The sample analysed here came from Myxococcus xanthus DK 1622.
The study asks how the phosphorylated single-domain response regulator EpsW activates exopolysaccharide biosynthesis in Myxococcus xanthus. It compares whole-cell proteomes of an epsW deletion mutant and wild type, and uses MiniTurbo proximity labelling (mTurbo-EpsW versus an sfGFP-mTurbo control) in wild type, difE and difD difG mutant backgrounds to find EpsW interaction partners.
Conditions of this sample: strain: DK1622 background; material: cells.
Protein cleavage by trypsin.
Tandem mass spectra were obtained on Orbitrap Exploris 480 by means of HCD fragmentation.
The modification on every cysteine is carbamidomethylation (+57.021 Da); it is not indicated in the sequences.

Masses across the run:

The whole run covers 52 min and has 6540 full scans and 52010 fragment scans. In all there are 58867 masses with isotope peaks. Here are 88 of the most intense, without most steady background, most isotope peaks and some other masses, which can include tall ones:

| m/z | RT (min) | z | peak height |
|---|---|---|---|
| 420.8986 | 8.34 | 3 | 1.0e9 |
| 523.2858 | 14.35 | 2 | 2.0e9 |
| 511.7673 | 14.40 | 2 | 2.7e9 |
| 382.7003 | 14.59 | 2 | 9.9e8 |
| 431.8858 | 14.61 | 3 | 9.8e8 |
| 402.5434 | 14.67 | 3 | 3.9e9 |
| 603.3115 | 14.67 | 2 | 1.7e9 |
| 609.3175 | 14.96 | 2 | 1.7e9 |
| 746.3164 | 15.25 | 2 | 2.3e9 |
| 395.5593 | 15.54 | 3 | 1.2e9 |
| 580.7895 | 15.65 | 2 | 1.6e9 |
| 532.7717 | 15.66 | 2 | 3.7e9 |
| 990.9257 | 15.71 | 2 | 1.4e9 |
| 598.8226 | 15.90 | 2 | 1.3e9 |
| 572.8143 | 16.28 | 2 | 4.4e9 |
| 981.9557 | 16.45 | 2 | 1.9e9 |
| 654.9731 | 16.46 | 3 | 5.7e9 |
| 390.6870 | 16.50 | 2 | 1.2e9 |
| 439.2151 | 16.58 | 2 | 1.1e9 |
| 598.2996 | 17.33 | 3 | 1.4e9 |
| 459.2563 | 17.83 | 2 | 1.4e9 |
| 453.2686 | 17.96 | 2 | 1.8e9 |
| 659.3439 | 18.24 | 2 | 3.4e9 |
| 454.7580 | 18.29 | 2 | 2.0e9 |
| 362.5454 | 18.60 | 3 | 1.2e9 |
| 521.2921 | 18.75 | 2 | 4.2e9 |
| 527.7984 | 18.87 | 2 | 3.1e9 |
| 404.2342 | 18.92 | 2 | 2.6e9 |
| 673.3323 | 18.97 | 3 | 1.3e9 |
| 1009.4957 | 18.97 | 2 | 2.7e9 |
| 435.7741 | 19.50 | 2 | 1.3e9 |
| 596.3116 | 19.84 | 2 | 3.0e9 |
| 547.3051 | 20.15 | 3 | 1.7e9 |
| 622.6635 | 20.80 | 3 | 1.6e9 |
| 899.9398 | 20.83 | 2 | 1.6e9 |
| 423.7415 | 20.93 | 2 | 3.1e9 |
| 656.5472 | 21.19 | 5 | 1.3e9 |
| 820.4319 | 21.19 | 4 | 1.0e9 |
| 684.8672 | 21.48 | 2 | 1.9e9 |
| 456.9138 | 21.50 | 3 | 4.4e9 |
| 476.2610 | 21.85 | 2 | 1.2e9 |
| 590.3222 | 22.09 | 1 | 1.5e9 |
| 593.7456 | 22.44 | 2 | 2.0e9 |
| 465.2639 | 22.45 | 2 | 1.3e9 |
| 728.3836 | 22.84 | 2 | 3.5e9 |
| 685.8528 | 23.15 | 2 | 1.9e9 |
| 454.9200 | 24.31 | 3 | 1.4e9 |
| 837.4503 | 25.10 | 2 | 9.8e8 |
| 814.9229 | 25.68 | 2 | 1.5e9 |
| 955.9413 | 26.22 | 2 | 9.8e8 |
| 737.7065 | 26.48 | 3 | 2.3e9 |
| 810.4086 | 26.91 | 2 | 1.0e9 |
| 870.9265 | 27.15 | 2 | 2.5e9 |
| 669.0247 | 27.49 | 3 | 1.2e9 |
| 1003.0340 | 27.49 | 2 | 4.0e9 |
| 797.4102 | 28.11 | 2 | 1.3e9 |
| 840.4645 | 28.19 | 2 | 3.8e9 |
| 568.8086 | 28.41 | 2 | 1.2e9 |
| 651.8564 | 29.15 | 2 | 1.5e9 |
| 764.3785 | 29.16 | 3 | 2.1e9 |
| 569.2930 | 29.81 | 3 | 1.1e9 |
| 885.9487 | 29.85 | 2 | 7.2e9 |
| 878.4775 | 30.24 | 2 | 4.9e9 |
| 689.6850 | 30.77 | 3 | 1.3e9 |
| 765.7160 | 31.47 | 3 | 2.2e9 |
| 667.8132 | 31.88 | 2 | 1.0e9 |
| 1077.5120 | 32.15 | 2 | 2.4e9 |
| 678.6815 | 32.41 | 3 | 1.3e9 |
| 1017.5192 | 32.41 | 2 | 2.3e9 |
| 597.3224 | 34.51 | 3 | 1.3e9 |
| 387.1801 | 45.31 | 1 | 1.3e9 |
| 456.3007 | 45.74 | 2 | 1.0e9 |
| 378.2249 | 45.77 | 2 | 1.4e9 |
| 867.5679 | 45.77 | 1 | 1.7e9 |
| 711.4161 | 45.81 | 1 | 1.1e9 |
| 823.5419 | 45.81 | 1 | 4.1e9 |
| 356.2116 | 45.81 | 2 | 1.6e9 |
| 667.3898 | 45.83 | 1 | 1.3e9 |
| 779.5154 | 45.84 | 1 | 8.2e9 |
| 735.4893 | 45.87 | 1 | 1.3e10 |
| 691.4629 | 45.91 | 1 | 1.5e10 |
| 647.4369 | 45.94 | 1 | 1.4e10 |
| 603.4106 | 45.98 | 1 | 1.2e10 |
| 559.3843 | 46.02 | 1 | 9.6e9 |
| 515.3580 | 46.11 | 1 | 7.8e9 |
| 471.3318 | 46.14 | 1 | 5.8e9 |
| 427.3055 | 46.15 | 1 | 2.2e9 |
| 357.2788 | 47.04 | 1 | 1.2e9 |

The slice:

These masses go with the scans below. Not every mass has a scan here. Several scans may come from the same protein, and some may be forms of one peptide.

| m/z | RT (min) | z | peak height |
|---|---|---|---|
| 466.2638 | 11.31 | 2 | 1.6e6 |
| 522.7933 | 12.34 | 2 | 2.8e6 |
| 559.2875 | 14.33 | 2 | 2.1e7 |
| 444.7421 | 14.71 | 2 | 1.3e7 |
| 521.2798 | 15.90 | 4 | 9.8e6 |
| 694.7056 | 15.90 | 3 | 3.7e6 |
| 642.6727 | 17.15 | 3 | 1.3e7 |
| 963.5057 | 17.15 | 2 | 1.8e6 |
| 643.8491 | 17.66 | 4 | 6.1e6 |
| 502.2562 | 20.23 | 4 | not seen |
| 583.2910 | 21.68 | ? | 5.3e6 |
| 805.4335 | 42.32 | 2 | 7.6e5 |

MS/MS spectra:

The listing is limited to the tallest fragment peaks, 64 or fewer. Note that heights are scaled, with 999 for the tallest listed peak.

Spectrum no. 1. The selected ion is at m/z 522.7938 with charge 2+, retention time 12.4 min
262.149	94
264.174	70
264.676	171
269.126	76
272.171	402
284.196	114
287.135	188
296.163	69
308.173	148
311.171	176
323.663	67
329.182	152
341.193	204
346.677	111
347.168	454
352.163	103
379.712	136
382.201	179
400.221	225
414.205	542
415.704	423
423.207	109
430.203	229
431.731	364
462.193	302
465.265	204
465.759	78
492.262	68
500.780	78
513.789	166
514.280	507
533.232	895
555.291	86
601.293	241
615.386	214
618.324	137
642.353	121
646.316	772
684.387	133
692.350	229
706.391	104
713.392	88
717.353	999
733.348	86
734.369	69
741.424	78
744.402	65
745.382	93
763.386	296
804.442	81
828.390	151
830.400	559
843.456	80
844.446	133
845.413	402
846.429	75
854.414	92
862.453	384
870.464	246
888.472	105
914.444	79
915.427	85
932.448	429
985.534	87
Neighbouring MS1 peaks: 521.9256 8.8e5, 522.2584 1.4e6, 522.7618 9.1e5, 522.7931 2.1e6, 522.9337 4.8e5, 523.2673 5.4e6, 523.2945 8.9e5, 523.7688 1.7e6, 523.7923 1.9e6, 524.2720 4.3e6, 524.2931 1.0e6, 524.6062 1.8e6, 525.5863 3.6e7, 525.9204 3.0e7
Candidate: RTGDVLVER 0.90
Source protein: Response regulator (MXAN_6627, Q1CXX8)
Peak assignments:
262.149	94	unknown
264.174	70	unknown
264.676	171	unknown
269.126	76	unknown
272.171	402	unknown
284.196	114	unknown
287.135	188	y2-NH3
296.163	69	unknown
308.173	148	unknown
311.171	176	unknown
323.663	67	unknown
329.182	152	unknown
341.193	204	unknown
346.677	111	unknown
347.168	454	unknown
352.163	103	unknown
379.712	136	unknown
382.201	179	unknown
400.221	225	unknown
414.205	542	unknown
415.704	423	unknown
423.207	109	unknown
430.203	229	b4
431.731	364	unknown
462.193	302	unknown
465.265	204	unknown
465.759	78	unknown
492.262	68	unknown
500.780	78	unknown
513.789	166	p-H2O²⁺
514.280	507	p-NH3²⁺
533.232	895	unknown
555.291	86	unknown
601.293	241	unknown
615.386	214	y5
618.324	137	unknown
642.353	121	b6
646.316	772	unknown
684.387	133	unknown
692.350	229	unknown
706.391	104	unknown
713.392	88	unknown
717.353	999	unknown
733.348	86	unknown
734.369	69	unknown
741.424	78	b7
744.402	65	unknown
745.382	93	unknown
763.386	296	unknown
804.442	81	unknown
828.390	151	unknown
830.400	559	unknown
843.456	80	unknown
844.446	133	unknown
845.413	402	unknown
846.429	75	unknown
854.414	92	unknown
862.453	384	unknown
870.464	246	b8
888.472	105	y8
914.444	79	unknown
915.427	85	unknown
932.448	429	unknown
985.534	87	unknown

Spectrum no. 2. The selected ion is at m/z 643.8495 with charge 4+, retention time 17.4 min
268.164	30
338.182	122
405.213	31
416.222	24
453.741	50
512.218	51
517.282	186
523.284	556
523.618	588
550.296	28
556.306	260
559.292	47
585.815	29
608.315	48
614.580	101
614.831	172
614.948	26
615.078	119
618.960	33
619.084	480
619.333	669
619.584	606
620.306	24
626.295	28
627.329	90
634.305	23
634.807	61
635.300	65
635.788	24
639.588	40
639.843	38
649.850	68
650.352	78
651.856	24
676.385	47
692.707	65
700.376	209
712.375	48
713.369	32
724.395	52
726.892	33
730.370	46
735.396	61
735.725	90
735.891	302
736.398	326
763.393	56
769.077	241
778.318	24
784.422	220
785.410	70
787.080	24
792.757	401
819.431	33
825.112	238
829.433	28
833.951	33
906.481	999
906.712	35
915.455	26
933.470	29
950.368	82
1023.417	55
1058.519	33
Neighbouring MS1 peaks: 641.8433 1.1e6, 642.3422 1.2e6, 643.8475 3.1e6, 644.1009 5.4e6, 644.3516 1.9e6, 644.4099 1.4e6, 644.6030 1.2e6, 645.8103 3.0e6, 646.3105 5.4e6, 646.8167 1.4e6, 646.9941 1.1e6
Candidate: VPATQVRPPTPGRPPDPPPAGAPGSR 0.90
Source protein: Response regulator (MXAN_6627, Q1CXX8)
Peak assignments:
268.164	30	b3
338.182	122	unknown
405.213	31	y9²⁺
416.222	24	y4
453.741	50	y10²⁺
512.218	51	unknown
517.282	186	unknown
523.284	556	unknown
523.618	588	unknown
550.296	28	unknown
556.306	260	b16³⁺
559.292	47	unknown
585.815	29	unknown
608.315	48	y13²⁺
614.580	101	unknown
614.831	172	unknown
614.948	26	unknown
615.078	119	unknown
618.960	33	unknown
619.084	480	y25⁴⁺
619.333	669	y25⁴⁺+i
619.584	606	y25⁴⁺+2i
620.306	24	unknown
626.295	28	unknown
627.329	90	unknown
634.305	23	unknown
634.807	61	unknown
635.300	65	unknown
635.788	24	unknown
639.588	40	p-NH3⁴⁺
639.843	38	p-NH3⁴⁺+i
649.850	68	unknown
650.352	78	unknown
651.856	24	unknown
676.385	47	unknown
692.707	65	y21³⁺
700.376	209	unknown
712.375	48	y8
713.369	32	unknown
724.395	52	unknown
726.892	33	unknown
730.370	46	unknown
735.396	61	y22³⁺
735.725	90	y22³⁺+i
735.891	302	unknown
736.398	326	unknown
763.393	56	y16²⁺
769.077	241	y23³⁺
778.318	24	unknown
784.422	220	unknown
785.410	70	unknown
787.080	24	unknown
792.757	401	y24³⁺
819.431	33	unknown
825.112	238	y25³⁺
829.433	28	unknown
833.951	33	b16²⁺
906.481	999	y10
906.712	35	unknown
915.455	26	unknown
933.470	29	unknown
950.368	82	unknown
1023.417	55	unknown
1058.519	33	unknown

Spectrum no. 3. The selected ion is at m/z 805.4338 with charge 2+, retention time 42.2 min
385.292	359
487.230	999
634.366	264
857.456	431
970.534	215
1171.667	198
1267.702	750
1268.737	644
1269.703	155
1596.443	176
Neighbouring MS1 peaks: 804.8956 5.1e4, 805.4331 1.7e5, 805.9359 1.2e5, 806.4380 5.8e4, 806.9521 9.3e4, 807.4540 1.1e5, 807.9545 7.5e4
Candidate: DNLPSLLTAFYLSR 0.60; alternatively something else 0.40
Source protein: Response regulator (MXAN_6627, Q1CXX8), if the peptide is right
Peak assignments:
385.292	359	unknown
487.230	999	unknown
634.366	264	y11²⁺
857.456	431	y7
970.534	215	y8
1171.667	198	unknown
1267.702	750	y11
1268.737	644	unknown
1269.703	155	unknown
1596.443	176	unknown

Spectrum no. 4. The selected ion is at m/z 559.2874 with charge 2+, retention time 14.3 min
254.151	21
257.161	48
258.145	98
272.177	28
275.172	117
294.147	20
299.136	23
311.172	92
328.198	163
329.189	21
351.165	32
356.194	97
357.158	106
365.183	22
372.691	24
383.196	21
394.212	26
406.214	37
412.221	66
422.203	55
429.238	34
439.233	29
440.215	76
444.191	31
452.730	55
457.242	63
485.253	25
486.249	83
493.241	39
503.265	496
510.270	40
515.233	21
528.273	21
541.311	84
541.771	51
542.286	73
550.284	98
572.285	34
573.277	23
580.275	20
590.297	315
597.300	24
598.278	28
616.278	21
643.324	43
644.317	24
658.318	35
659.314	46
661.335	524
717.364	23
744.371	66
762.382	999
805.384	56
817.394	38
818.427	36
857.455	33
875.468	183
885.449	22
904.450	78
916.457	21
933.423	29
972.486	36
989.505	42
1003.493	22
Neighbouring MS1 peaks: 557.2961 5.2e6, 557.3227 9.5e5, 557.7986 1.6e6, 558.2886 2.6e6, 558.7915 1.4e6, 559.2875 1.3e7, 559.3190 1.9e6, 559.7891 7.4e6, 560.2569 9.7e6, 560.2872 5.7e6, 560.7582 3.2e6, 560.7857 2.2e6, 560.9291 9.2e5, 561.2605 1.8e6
Candidate: GANLTASPMQK 0.99
Source protein: Response regulator (MXAN_6627, Q1CXX8)
Peak assignments:
254.151	21	unknown
257.161	48	y2-H2O
258.145	98	y2-NH3
272.177	28	unknown
275.172	117	y2
294.147	20	unknown
299.136	23	unknown
311.172	92	unknown
328.198	163	a4
329.189	21	unknown
351.165	32	unknown
356.194	97	b4
357.158	106	internal PMQ
365.183	22	unknown
372.691	24	y7-H2O²⁺
383.196	21	unknown
394.212	26	unknown
406.214	37	y3
412.221	66	unknown
422.203	55	unknown
429.238	34	unknown
439.233	29	b5-H2O
440.215	76	b5-NH3
444.191	31	internal SPMQ
452.730	55	unknown
457.242	63	b5
485.253	25	y4-H2O
486.249	83	y9-H2O²⁺
493.241	39	unknown
503.265	496	y4
510.270	40	b6-H2O
515.233	21	unknown
528.273	21	b6
541.311	84	unknown
541.771	51	unknown
542.286	73	unknown
550.284	98	p-H2O²⁺
572.285	34	y5-H2O
573.277	23	y5-NH3
580.275	20	unknown
590.297	315	y5
597.300	24	b7-H2O
598.278	28	b7-NH3
616.278	21	unknown
643.324	43	y6-H2O
644.317	24	unknown
658.318	35	unknown
659.314	46	unknown
661.335	524	y6
717.364	23	unknown
744.371	66	y7-H2O
762.382	999	y7
805.384	56	unknown
817.394	38	unknown
818.427	36	unknown
857.455	33	y8-H2O
875.468	183	y8
885.449	22	unknown
904.450	78	unknown
916.457	21	unknown
933.423	29	unknown
972.486	36	y9-NH3
989.505	42	y9
1003.493	22	unknown

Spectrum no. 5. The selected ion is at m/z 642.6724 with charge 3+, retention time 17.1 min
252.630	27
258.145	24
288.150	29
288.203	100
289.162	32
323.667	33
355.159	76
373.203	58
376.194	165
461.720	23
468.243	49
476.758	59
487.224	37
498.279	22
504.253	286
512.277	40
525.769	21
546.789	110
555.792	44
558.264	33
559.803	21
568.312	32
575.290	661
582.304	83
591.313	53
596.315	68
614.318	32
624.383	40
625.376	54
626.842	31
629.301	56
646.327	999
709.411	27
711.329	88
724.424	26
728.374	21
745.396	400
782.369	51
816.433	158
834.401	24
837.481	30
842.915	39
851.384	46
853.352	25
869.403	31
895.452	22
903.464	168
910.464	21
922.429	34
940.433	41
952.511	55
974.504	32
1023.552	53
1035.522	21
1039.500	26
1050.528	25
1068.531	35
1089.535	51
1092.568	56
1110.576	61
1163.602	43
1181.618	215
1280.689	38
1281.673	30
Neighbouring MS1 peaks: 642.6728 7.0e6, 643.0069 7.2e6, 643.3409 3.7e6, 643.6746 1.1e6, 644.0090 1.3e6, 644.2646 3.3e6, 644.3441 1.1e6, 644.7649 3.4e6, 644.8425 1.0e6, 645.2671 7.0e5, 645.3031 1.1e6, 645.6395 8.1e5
Candidate: IKPEQLQDASAVAAQSNR 0.99
Source protein: Response regulator (MXAN_6627, Q1CXX8)
Peak assignments:
252.630	27	y4²⁺
258.145	24	internal SAV
288.150	29	y5²⁺
288.203	100	unknown
289.162	32	y2
323.667	33	y6²⁺
355.159	76	internal PEQ
373.203	58	y7²⁺
376.194	165	y3
461.720	23	unknown
468.243	49	b8-NH3²⁺
476.758	59	b8²⁺
487.224	37	y4-NH3
498.279	22	unknown
504.253	286	y4
512.277	40	b9²⁺
525.769	21	unknown
546.789	110	b10-H2O²⁺
555.792	44	b10²⁺
558.264	33	y5-NH3
559.803	21	unknown
568.312	32	unknown
575.290	661	y5
582.304	83	b11-H2O²⁺
591.313	53	b11²⁺
596.315	68	unknown
614.318	32	unknown
624.383	40	unknown
625.376	54	unknown
626.842	31	unknown
629.301	56	y6-NH3
646.327	999	y6
709.411	27	unknown
711.329	88	internal PEQLQD
724.424	26	unknown
728.374	21	y7-NH3
745.396	400	y7
782.369	51	unknown
816.433	158	y8
834.401	24	y16-NH3²⁺
837.481	30	b7
842.915	39	y16²⁺
851.384	46	unknown
853.352	25	unknown
869.403	31	unknown
895.452	22	unknown
903.464	168	y9
910.464	21	unknown
922.429	34	unknown
940.433	41	unknown
952.511	55	b8
974.504	32	y10
1023.552	53	b9
1035.522	21	unknown
1039.500	26	unknown
1050.528	25	unknown
1068.531	35	unknown
1089.535	51	y11
1092.568	56	b10-H2O
1110.576	61	b10
1163.602	43	b11-H2O
1181.618	215	b11
1280.689	38	b12
1281.673	30	unknown

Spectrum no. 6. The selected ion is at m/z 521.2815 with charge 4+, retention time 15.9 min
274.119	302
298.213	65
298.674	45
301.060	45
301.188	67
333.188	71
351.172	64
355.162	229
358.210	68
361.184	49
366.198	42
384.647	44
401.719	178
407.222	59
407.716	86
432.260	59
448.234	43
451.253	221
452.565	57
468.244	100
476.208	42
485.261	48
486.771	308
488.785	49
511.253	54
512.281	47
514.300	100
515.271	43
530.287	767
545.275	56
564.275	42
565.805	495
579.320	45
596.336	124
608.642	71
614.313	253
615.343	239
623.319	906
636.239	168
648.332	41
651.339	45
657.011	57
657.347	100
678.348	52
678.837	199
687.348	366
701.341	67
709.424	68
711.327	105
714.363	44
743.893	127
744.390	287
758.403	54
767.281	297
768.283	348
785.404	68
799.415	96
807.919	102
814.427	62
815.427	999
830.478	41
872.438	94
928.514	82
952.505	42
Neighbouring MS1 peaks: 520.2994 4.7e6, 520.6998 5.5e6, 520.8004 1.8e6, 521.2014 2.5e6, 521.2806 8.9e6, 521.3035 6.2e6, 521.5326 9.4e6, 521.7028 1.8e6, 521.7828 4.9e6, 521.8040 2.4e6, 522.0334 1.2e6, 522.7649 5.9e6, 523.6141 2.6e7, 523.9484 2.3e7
Compared with scan 5, the neutral mass is about 156.10 Da heavier. Shared peaks include that scan's b8 and b9²⁺. Shifted by that mass, divided by the ion's charge: that scan's y5²⁺ to 366.20 (y6²⁺ here), y6²⁺ to 401.72 (y7²⁺ here), y7²⁺ to 451.25 (y8²⁺ here).
Candidate: IKPEQLQDASAVAAQSNRR 0.99
Source protein: Response regulator (MXAN_6627, Q1CXX8)
Peak assignments:
274.119	302	unknown
298.213	65	unknown
298.674	45	b5²⁺
301.060	45	unknown
301.188	67	unknown
333.188	71	unknown
351.172	64	unknown
355.162	229	internal PEQ
358.210	68	unknown
361.184	49	unknown
366.198	42	y6²⁺
384.647	44	unknown
401.719	178	y7²⁺
407.222	59	unknown
407.716	86	unknown
432.260	59	unknown
448.234	43	unknown
451.253	221	y8²⁺
452.565	57	unknown
468.244	100	b8-NH3²⁺
476.208	42	unknown
485.261	48	unknown
486.771	308	y9²⁺
488.785	49	unknown
511.253	54	unknown
512.281	47	b9²⁺
514.300	100	unknown
515.271	43	y4-NH3
530.287	767	y10²⁺
545.275	56	unknown
564.275	42	unknown
565.805	495	y11²⁺
579.320	45	b5-NH3
596.336	124	b5
608.642	71	unknown
614.313	253	y17³⁺
615.343	239	unknown
623.319	906	y12²⁺
636.239	168	unknown
648.332	41	unknown
651.339	45	unknown
657.011	57	y18³⁺
657.347	100	y18³⁺+i
678.348	52	y13-H2O²⁺
678.837	199	y13-NH3²⁺
687.348	366	y13²⁺
701.341	67	unknown
709.424	68	b6
711.327	105	internal PEQLQD
714.363	44	y6-NH3
743.893	127	y14²⁺
744.390	287	unknown
758.403	54	unknown
767.281	297	unknown
768.283	348	unknown
785.404	68	y7-NH3
799.415	96	y15-NH3²⁺
807.919	102	y15²⁺
814.427	62	unknown
815.427	999	unknown
830.478	41	unknown
872.438	94	y16²⁺
928.514	82	unknown
952.505	42	b8

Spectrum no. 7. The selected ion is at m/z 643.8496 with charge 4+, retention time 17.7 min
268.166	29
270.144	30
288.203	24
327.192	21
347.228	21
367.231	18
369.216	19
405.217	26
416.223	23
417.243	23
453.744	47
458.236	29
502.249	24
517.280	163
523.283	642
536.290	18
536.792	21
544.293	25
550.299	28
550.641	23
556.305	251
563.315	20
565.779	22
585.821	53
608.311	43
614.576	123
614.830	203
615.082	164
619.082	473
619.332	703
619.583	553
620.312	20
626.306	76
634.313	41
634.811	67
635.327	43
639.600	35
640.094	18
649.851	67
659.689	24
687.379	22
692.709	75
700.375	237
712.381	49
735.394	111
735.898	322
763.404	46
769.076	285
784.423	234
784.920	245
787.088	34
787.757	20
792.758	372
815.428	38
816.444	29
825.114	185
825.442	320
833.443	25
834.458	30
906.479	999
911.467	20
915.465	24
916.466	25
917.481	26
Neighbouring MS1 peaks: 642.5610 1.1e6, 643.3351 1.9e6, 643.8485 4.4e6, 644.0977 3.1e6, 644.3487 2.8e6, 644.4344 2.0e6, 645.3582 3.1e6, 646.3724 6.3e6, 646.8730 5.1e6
Same precursor as scan 2 and at about the same time. Recurring here: scan 2's y13²⁺, y16²⁺, y21³⁺, y22³⁺, y23³⁺, y24³⁺, y25³⁺ and y25⁴⁺.
Candidate: VPATQVRPPTPGRPPDPPPAGAPGSR 0.99
Source protein: Response regulator (MXAN_6627, Q1CXX8)
Peak assignments:
268.166	29	b3
270.144	30	internal PAT
288.203	24	unknown
327.192	21	unknown
347.228	21	unknown
367.231	18	unknown
369.216	19	b4
405.217	26	y9²⁺
416.223	23	y4
417.243	23	unknown
453.744	47	y10²⁺
458.236	29	unknown
502.249	24	y11-H2O²⁺
517.280	163	unknown
523.283	642	unknown
536.290	18	unknown
536.792	21	unknown
544.293	25	y6
550.299	28	unknown
550.641	23	unknown
556.305	251	b16³⁺
563.315	20	unknown
565.779	22	unknown
585.821	53	unknown
608.311	43	y13²⁺
614.576	123	unknown
614.830	203	unknown
615.082	164	unknown
619.082	473	y25⁴⁺
619.332	703	y25⁴⁺+i
619.583	553	y25⁴⁺+2i
620.312	20	internal PGRPPD
626.306	76	unknown
634.313	41	unknown
634.811	67	unknown
635.327	43	unknown
639.600	35	p-NH3⁴⁺
640.094	18	unknown
649.851	67	unknown
659.689	24	y20³⁺
687.379	22	unknown
692.709	75	y21³⁺
700.375	237	unknown
712.381	49	y8
735.394	111	y22³⁺
735.898	322	unknown
763.404	46	y16²⁺
769.076	285	y23³⁺
784.423	234	unknown
784.920	245	unknown
787.088	34	unknown
787.757	20	unknown
792.758	372	y24³⁺
815.428	38	unknown
816.444	29	unknown
825.114	185	y25³⁺
825.442	320	b16-NH3²⁺
833.443	25	unknown
834.458	30	unknown
906.479	999	y10
911.467	20	unknown
915.465	24	unknown
916.466	25	unknown
917.481	26	unknown

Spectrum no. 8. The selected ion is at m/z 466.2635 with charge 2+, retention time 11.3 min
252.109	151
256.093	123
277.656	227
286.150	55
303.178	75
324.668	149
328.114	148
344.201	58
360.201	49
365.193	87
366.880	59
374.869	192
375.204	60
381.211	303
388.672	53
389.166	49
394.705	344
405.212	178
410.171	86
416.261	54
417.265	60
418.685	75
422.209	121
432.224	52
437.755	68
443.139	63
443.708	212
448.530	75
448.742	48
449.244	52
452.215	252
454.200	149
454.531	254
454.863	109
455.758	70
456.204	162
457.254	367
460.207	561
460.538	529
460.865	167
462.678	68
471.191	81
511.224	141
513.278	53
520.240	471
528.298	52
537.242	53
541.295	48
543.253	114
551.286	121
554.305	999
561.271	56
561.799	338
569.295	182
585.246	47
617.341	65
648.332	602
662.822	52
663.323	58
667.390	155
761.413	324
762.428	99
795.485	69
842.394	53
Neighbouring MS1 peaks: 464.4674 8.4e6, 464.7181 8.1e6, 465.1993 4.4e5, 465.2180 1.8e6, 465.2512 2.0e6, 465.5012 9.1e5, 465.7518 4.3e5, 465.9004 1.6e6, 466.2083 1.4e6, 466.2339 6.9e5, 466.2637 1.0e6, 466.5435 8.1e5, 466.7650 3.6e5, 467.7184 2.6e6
Candidate: GLLKDTER 0.98
Source protein: Response regulator (MXAN_6627, Q1CXX8)
Peak assignments:
252.109	151	y4-NH3²⁺
256.093	123	unknown
277.656	227	unknown
286.150	55	y2-H2O
303.178	75	unknown
324.668	149	y5²⁺
328.114	148	unknown
344.201	58	unknown
360.201	49	unknown
365.193	87	unknown
366.880	59	unknown
374.869	192	unknown
375.204	60	unknown
381.211	303	y6²⁺
388.672	53	unknown
389.166	49	unknown
394.705	344	unknown
405.212	178	y3
410.171	86	unknown
416.261	54	unknown
417.265	60	unknown
418.685	75	unknown
422.209	121	unknown
432.224	52	unknown
437.755	68	y7²⁺
443.139	63	unknown
443.708	212	unknown
448.530	75	unknown
448.742	48	unknown
449.244	52	unknown
452.215	252	unknown
454.200	149	unknown
454.531	254	unknown
454.863	109	unknown
455.758	70	unknown
456.204	162	unknown
457.254	367	p-H2O²⁺
460.207	561	unknown
460.538	529	unknown
460.865	167	unknown
462.678	68	unknown
471.191	81	unknown
511.224	141	unknown
513.278	53	unknown
520.240	471	y4
528.298	52	unknown
537.242	53	unknown
541.295	48	unknown
543.253	114	unknown
551.286	121	unknown
554.305	999	unknown
561.271	56	unknown
561.799	338	unknown
569.295	182	unknown
585.246	47	unknown
617.341	65	unknown
648.332	602	y5
662.822	52	unknown
663.323	58	unknown
667.390	155	unknown
761.413	324	y6
762.428	99	unknown
795.485	69	unknown
842.394	53	unknown
Looks chimeric with: ASDPDDKLPPQGR [z=3] - 360.20 y3 | 554.31 y5 | 667.39 y6 | 795.49 y7 | 842.39 b8

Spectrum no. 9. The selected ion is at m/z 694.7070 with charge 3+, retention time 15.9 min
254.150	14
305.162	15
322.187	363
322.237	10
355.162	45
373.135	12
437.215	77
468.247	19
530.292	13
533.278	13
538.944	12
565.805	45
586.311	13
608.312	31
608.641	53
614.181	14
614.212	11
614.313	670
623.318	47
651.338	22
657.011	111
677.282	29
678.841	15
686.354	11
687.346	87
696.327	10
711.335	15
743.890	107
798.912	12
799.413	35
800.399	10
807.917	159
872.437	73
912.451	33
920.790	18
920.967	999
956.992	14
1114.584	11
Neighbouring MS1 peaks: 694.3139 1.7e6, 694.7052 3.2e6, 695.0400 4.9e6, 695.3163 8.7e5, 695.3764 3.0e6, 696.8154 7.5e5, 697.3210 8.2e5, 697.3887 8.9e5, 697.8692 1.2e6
The same neutral mass as scan 6, at another charge and at about the same time. The peaks in common include that scan's y11²⁺, y12²⁺, y13²⁺, y14²⁺, y15²⁺, y16²⁺ and y18³⁺.
Candidate: IKPEQLQDASAVAAQSNRR 0.90
Source protein: Response regulator (MXAN_6627, Q1CXX8)
Peak assignments:
254.150	14	unknown
305.162	15	unknown
322.187	363	unknown
322.237	10	unknown
355.162	45	internal PEQ
373.135	12	unknown
437.215	77	unknown
468.247	19	b8-NH3²⁺
530.292	13	unknown
533.278	13	unknown
538.944	12	unknown
565.805	45	y11²⁺
586.311	13	unknown
608.312	31	unknown
608.641	53	unknown
614.181	14	unknown
614.212	11	unknown
614.313	670	y12-H2O²⁺
623.318	47	y12²⁺
651.338	22	unknown
657.011	111	y18³⁺
677.282	29	unknown
678.841	15	y13-NH3²⁺
686.354	11	unknown
687.346	87	y13²⁺
696.327	10	unknown
711.335	15	internal PEQLQD
743.890	107	y14²⁺
798.912	12	y15-H2O²⁺
799.413	35	unknown
800.399	10	unknown
807.917	159	y15²⁺
872.437	73	y16²⁺
912.451	33	y17-NH3²⁺
920.790	18	unknown
920.967	999	y17²⁺
956.992	14	unknown
1114.584	11	unknown

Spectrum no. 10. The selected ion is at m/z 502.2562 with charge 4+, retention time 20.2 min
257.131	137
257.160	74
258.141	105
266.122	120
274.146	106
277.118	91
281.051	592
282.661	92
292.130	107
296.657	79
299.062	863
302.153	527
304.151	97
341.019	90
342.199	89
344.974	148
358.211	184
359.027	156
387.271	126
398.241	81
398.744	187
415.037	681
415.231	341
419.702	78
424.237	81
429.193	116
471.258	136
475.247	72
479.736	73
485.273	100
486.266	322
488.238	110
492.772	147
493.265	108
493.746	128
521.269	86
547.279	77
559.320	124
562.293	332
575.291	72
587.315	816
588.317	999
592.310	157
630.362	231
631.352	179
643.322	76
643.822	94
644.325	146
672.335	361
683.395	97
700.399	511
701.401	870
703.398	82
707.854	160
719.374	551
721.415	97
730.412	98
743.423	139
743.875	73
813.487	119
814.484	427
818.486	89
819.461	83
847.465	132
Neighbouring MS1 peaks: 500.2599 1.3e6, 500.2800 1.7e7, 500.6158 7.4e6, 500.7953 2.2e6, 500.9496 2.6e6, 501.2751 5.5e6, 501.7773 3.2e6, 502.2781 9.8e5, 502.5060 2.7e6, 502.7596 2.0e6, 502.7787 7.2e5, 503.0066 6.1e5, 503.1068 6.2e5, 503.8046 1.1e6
Candidate: TKYQAAGYFEKPFEAQK 0.99
Source protein: Response regulator (MXAN_6627, Q1CXX8)
Peak assignments:
257.131	137	unknown
257.160	74	y2-H2O
258.141	105	y2-NH3
266.122	120	unknown
274.146	106	unknown
277.118	91	unknown
281.051	592	unknown
282.661	92	unknown
292.130	107	internal AGY
296.657	79	b5²⁺
299.062	863	unknown
302.153	527	unknown
304.151	97	unknown
341.019	90	unknown
342.199	89	unknown
344.974	148	unknown
358.211	184	unknown
359.027	156	unknown
387.271	126	unknown
398.241	81	unknown
398.744	187	unknown
415.037	681	unknown
415.231	341	y7-H2O²⁺
419.702	78	unknown
424.237	81	y7²⁺
429.193	116	unknown
471.258	136	unknown
475.247	72	y4
479.736	73	unknown
485.273	100	unknown
486.266	322	unknown
488.238	110	unknown
492.772	147	unknown
493.265	108	unknown
493.746	128	unknown
521.269	86	b4
547.279	77	unknown
559.320	124	unknown
562.293	332	y9²⁺
575.291	72	b5-NH3
587.315	816	unknown
588.317	999	unknown
592.310	157	b5
630.362	231	unknown
631.352	179	unknown
643.322	76	unknown
643.822	94	y10²⁺
644.325	146	b11²⁺
672.335	361	y11²⁺
683.395	97	unknown
700.399	511	unknown
701.401	870	unknown
703.398	82	unknown
707.854	160	y12²⁺
719.374	551	y6
721.415	97	unknown
730.412	98	unknown
743.423	139	unknown
743.875	73	unknown
813.487	119	unknown
814.484	427	unknown
818.486	89	unknown
819.461	83	unknown
847.465	132	y7
Looks chimeric with: GMLLTAGPGGK [z=2] - 302.15 b3 | 358.21 y4 | 486.27 y6 | 587.32 y7 | 700.40 y8 | 813.49 y9

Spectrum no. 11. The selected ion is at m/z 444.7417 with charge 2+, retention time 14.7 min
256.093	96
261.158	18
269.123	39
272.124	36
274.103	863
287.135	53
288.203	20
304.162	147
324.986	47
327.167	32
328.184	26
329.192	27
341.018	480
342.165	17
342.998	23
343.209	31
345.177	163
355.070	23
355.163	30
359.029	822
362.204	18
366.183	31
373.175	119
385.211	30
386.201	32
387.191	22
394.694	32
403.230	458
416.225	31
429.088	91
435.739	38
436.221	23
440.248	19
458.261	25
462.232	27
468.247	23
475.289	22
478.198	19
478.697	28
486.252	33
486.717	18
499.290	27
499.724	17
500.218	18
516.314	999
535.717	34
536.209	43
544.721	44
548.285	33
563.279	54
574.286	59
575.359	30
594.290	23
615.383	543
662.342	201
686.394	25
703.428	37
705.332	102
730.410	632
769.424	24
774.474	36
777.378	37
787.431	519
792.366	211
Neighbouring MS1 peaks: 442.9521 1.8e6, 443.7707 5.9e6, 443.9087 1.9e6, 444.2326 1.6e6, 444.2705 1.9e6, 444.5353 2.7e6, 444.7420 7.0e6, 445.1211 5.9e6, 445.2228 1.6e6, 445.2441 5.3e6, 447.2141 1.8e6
Relative to scan 1, the neutral mass is about 156.10 Da lighter. The peaks in common include scan 1's y5. Shifted by that mass: scan 1's b4 to 274.10 (b3 here), b6 to 486.25 (b5 here).
Candidate: TGDVLVER 0.99
Source protein: Response regulator (MXAN_6627, Q1CXX8)
Peak assignments:
256.093	96	b3-H2O
261.158	18	unknown
269.123	39	unknown
272.124	36	internal GDV
274.103	863	b3
287.135	53	y2-NH3
288.203	20	unknown
304.162	147	y2
324.986	47	unknown
327.167	32	unknown
328.184	26	unknown
329.192	27	unknown
341.018	480	unknown
342.165	17	unknown
342.998	23	unknown
343.209	31	unknown
345.177	163	a4
355.070	23	unknown
355.163	30	b4-H2O
359.029	822	unknown
362.204	18	unknown
366.183	31	unknown
373.175	119	b4
385.211	30	y7-H2O²⁺
386.201	32	y3-NH3
387.191	22	unknown
394.694	32	unknown
403.230	458	y3
416.225	31	unknown
429.088	91	unknown
435.739	38	p-H2O²⁺
436.221	23	unknown
440.248	19	unknown
458.261	25	a5
462.232	27	unknown
468.247	23	b5-H2O
475.289	22	unknown
478.198	19	unknown
478.697	28	unknown
486.252	33	b5
486.717	18	unknown
499.290	27	y4-NH3
499.724	17	unknown
500.218	18	unknown
516.314	999	y4
535.717	34	unknown
536.209	43	unknown
544.721	44	unknown
548.285	33	unknown
563.279	54	unknown
574.286	59	unknown
575.359	30	unknown
594.290	23	unknown
615.383	543	y5
662.342	201	unknown
686.394	25	unknown
703.428	37	unknown
705.332	102	unknown
730.410	632	y6
769.424	24	y7-H2O
774.474	36	unknown
777.378	37	unknown
787.431	519	y7
792.366	211	unknown

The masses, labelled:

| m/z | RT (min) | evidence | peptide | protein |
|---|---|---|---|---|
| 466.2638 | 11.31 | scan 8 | GLLKDTER | Response regulator (Q1CXX8) |
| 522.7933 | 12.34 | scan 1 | RTGDVLVER | Response regulator (Q1CXX8) |
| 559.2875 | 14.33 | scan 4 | GANLTASPMQK | Response regulator (Q1CXX8) |
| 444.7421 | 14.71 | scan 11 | TGDVLVER | Response regulator (Q1CXX8) |
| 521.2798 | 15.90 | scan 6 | IKPEQLQDASAVAAQSNRR | Response regulator (Q1CXX8) |
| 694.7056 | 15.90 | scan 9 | IKPEQLQDASAVAAQSNRR | Response regulator (Q1CXX8) |
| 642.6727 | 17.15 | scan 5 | IKPEQLQDASAVAAQSNR | Response regulator (Q1CXX8) |
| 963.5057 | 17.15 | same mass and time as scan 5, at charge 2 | IKPEQLQDASAVAAQSNR | Response regulator (Q1CXX8) |
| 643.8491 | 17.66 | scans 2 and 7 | VPATQVRPPTPGRPPDPPPAGAPGSR | Response regulator (Q1CXX8) |
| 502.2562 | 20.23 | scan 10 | TKYQAAGYFEKPFEAQK | Response regulator (Q1CXX8) |
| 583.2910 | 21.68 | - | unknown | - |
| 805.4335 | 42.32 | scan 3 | DNLPSLLTAFYLSR (uncertain) | Response regulator (Q1CXX8), if the peptide is right |

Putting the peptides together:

- Scans 1, 2, 4, 5, 6, 7, 8, 9, 10 and 11: 8 peptides of Response regulator (MXAN_6627, Q1CXX8). These scans cover residues 126-142, 204-240 and 304-338 of its 470 residues. Scan 3 may belong here too.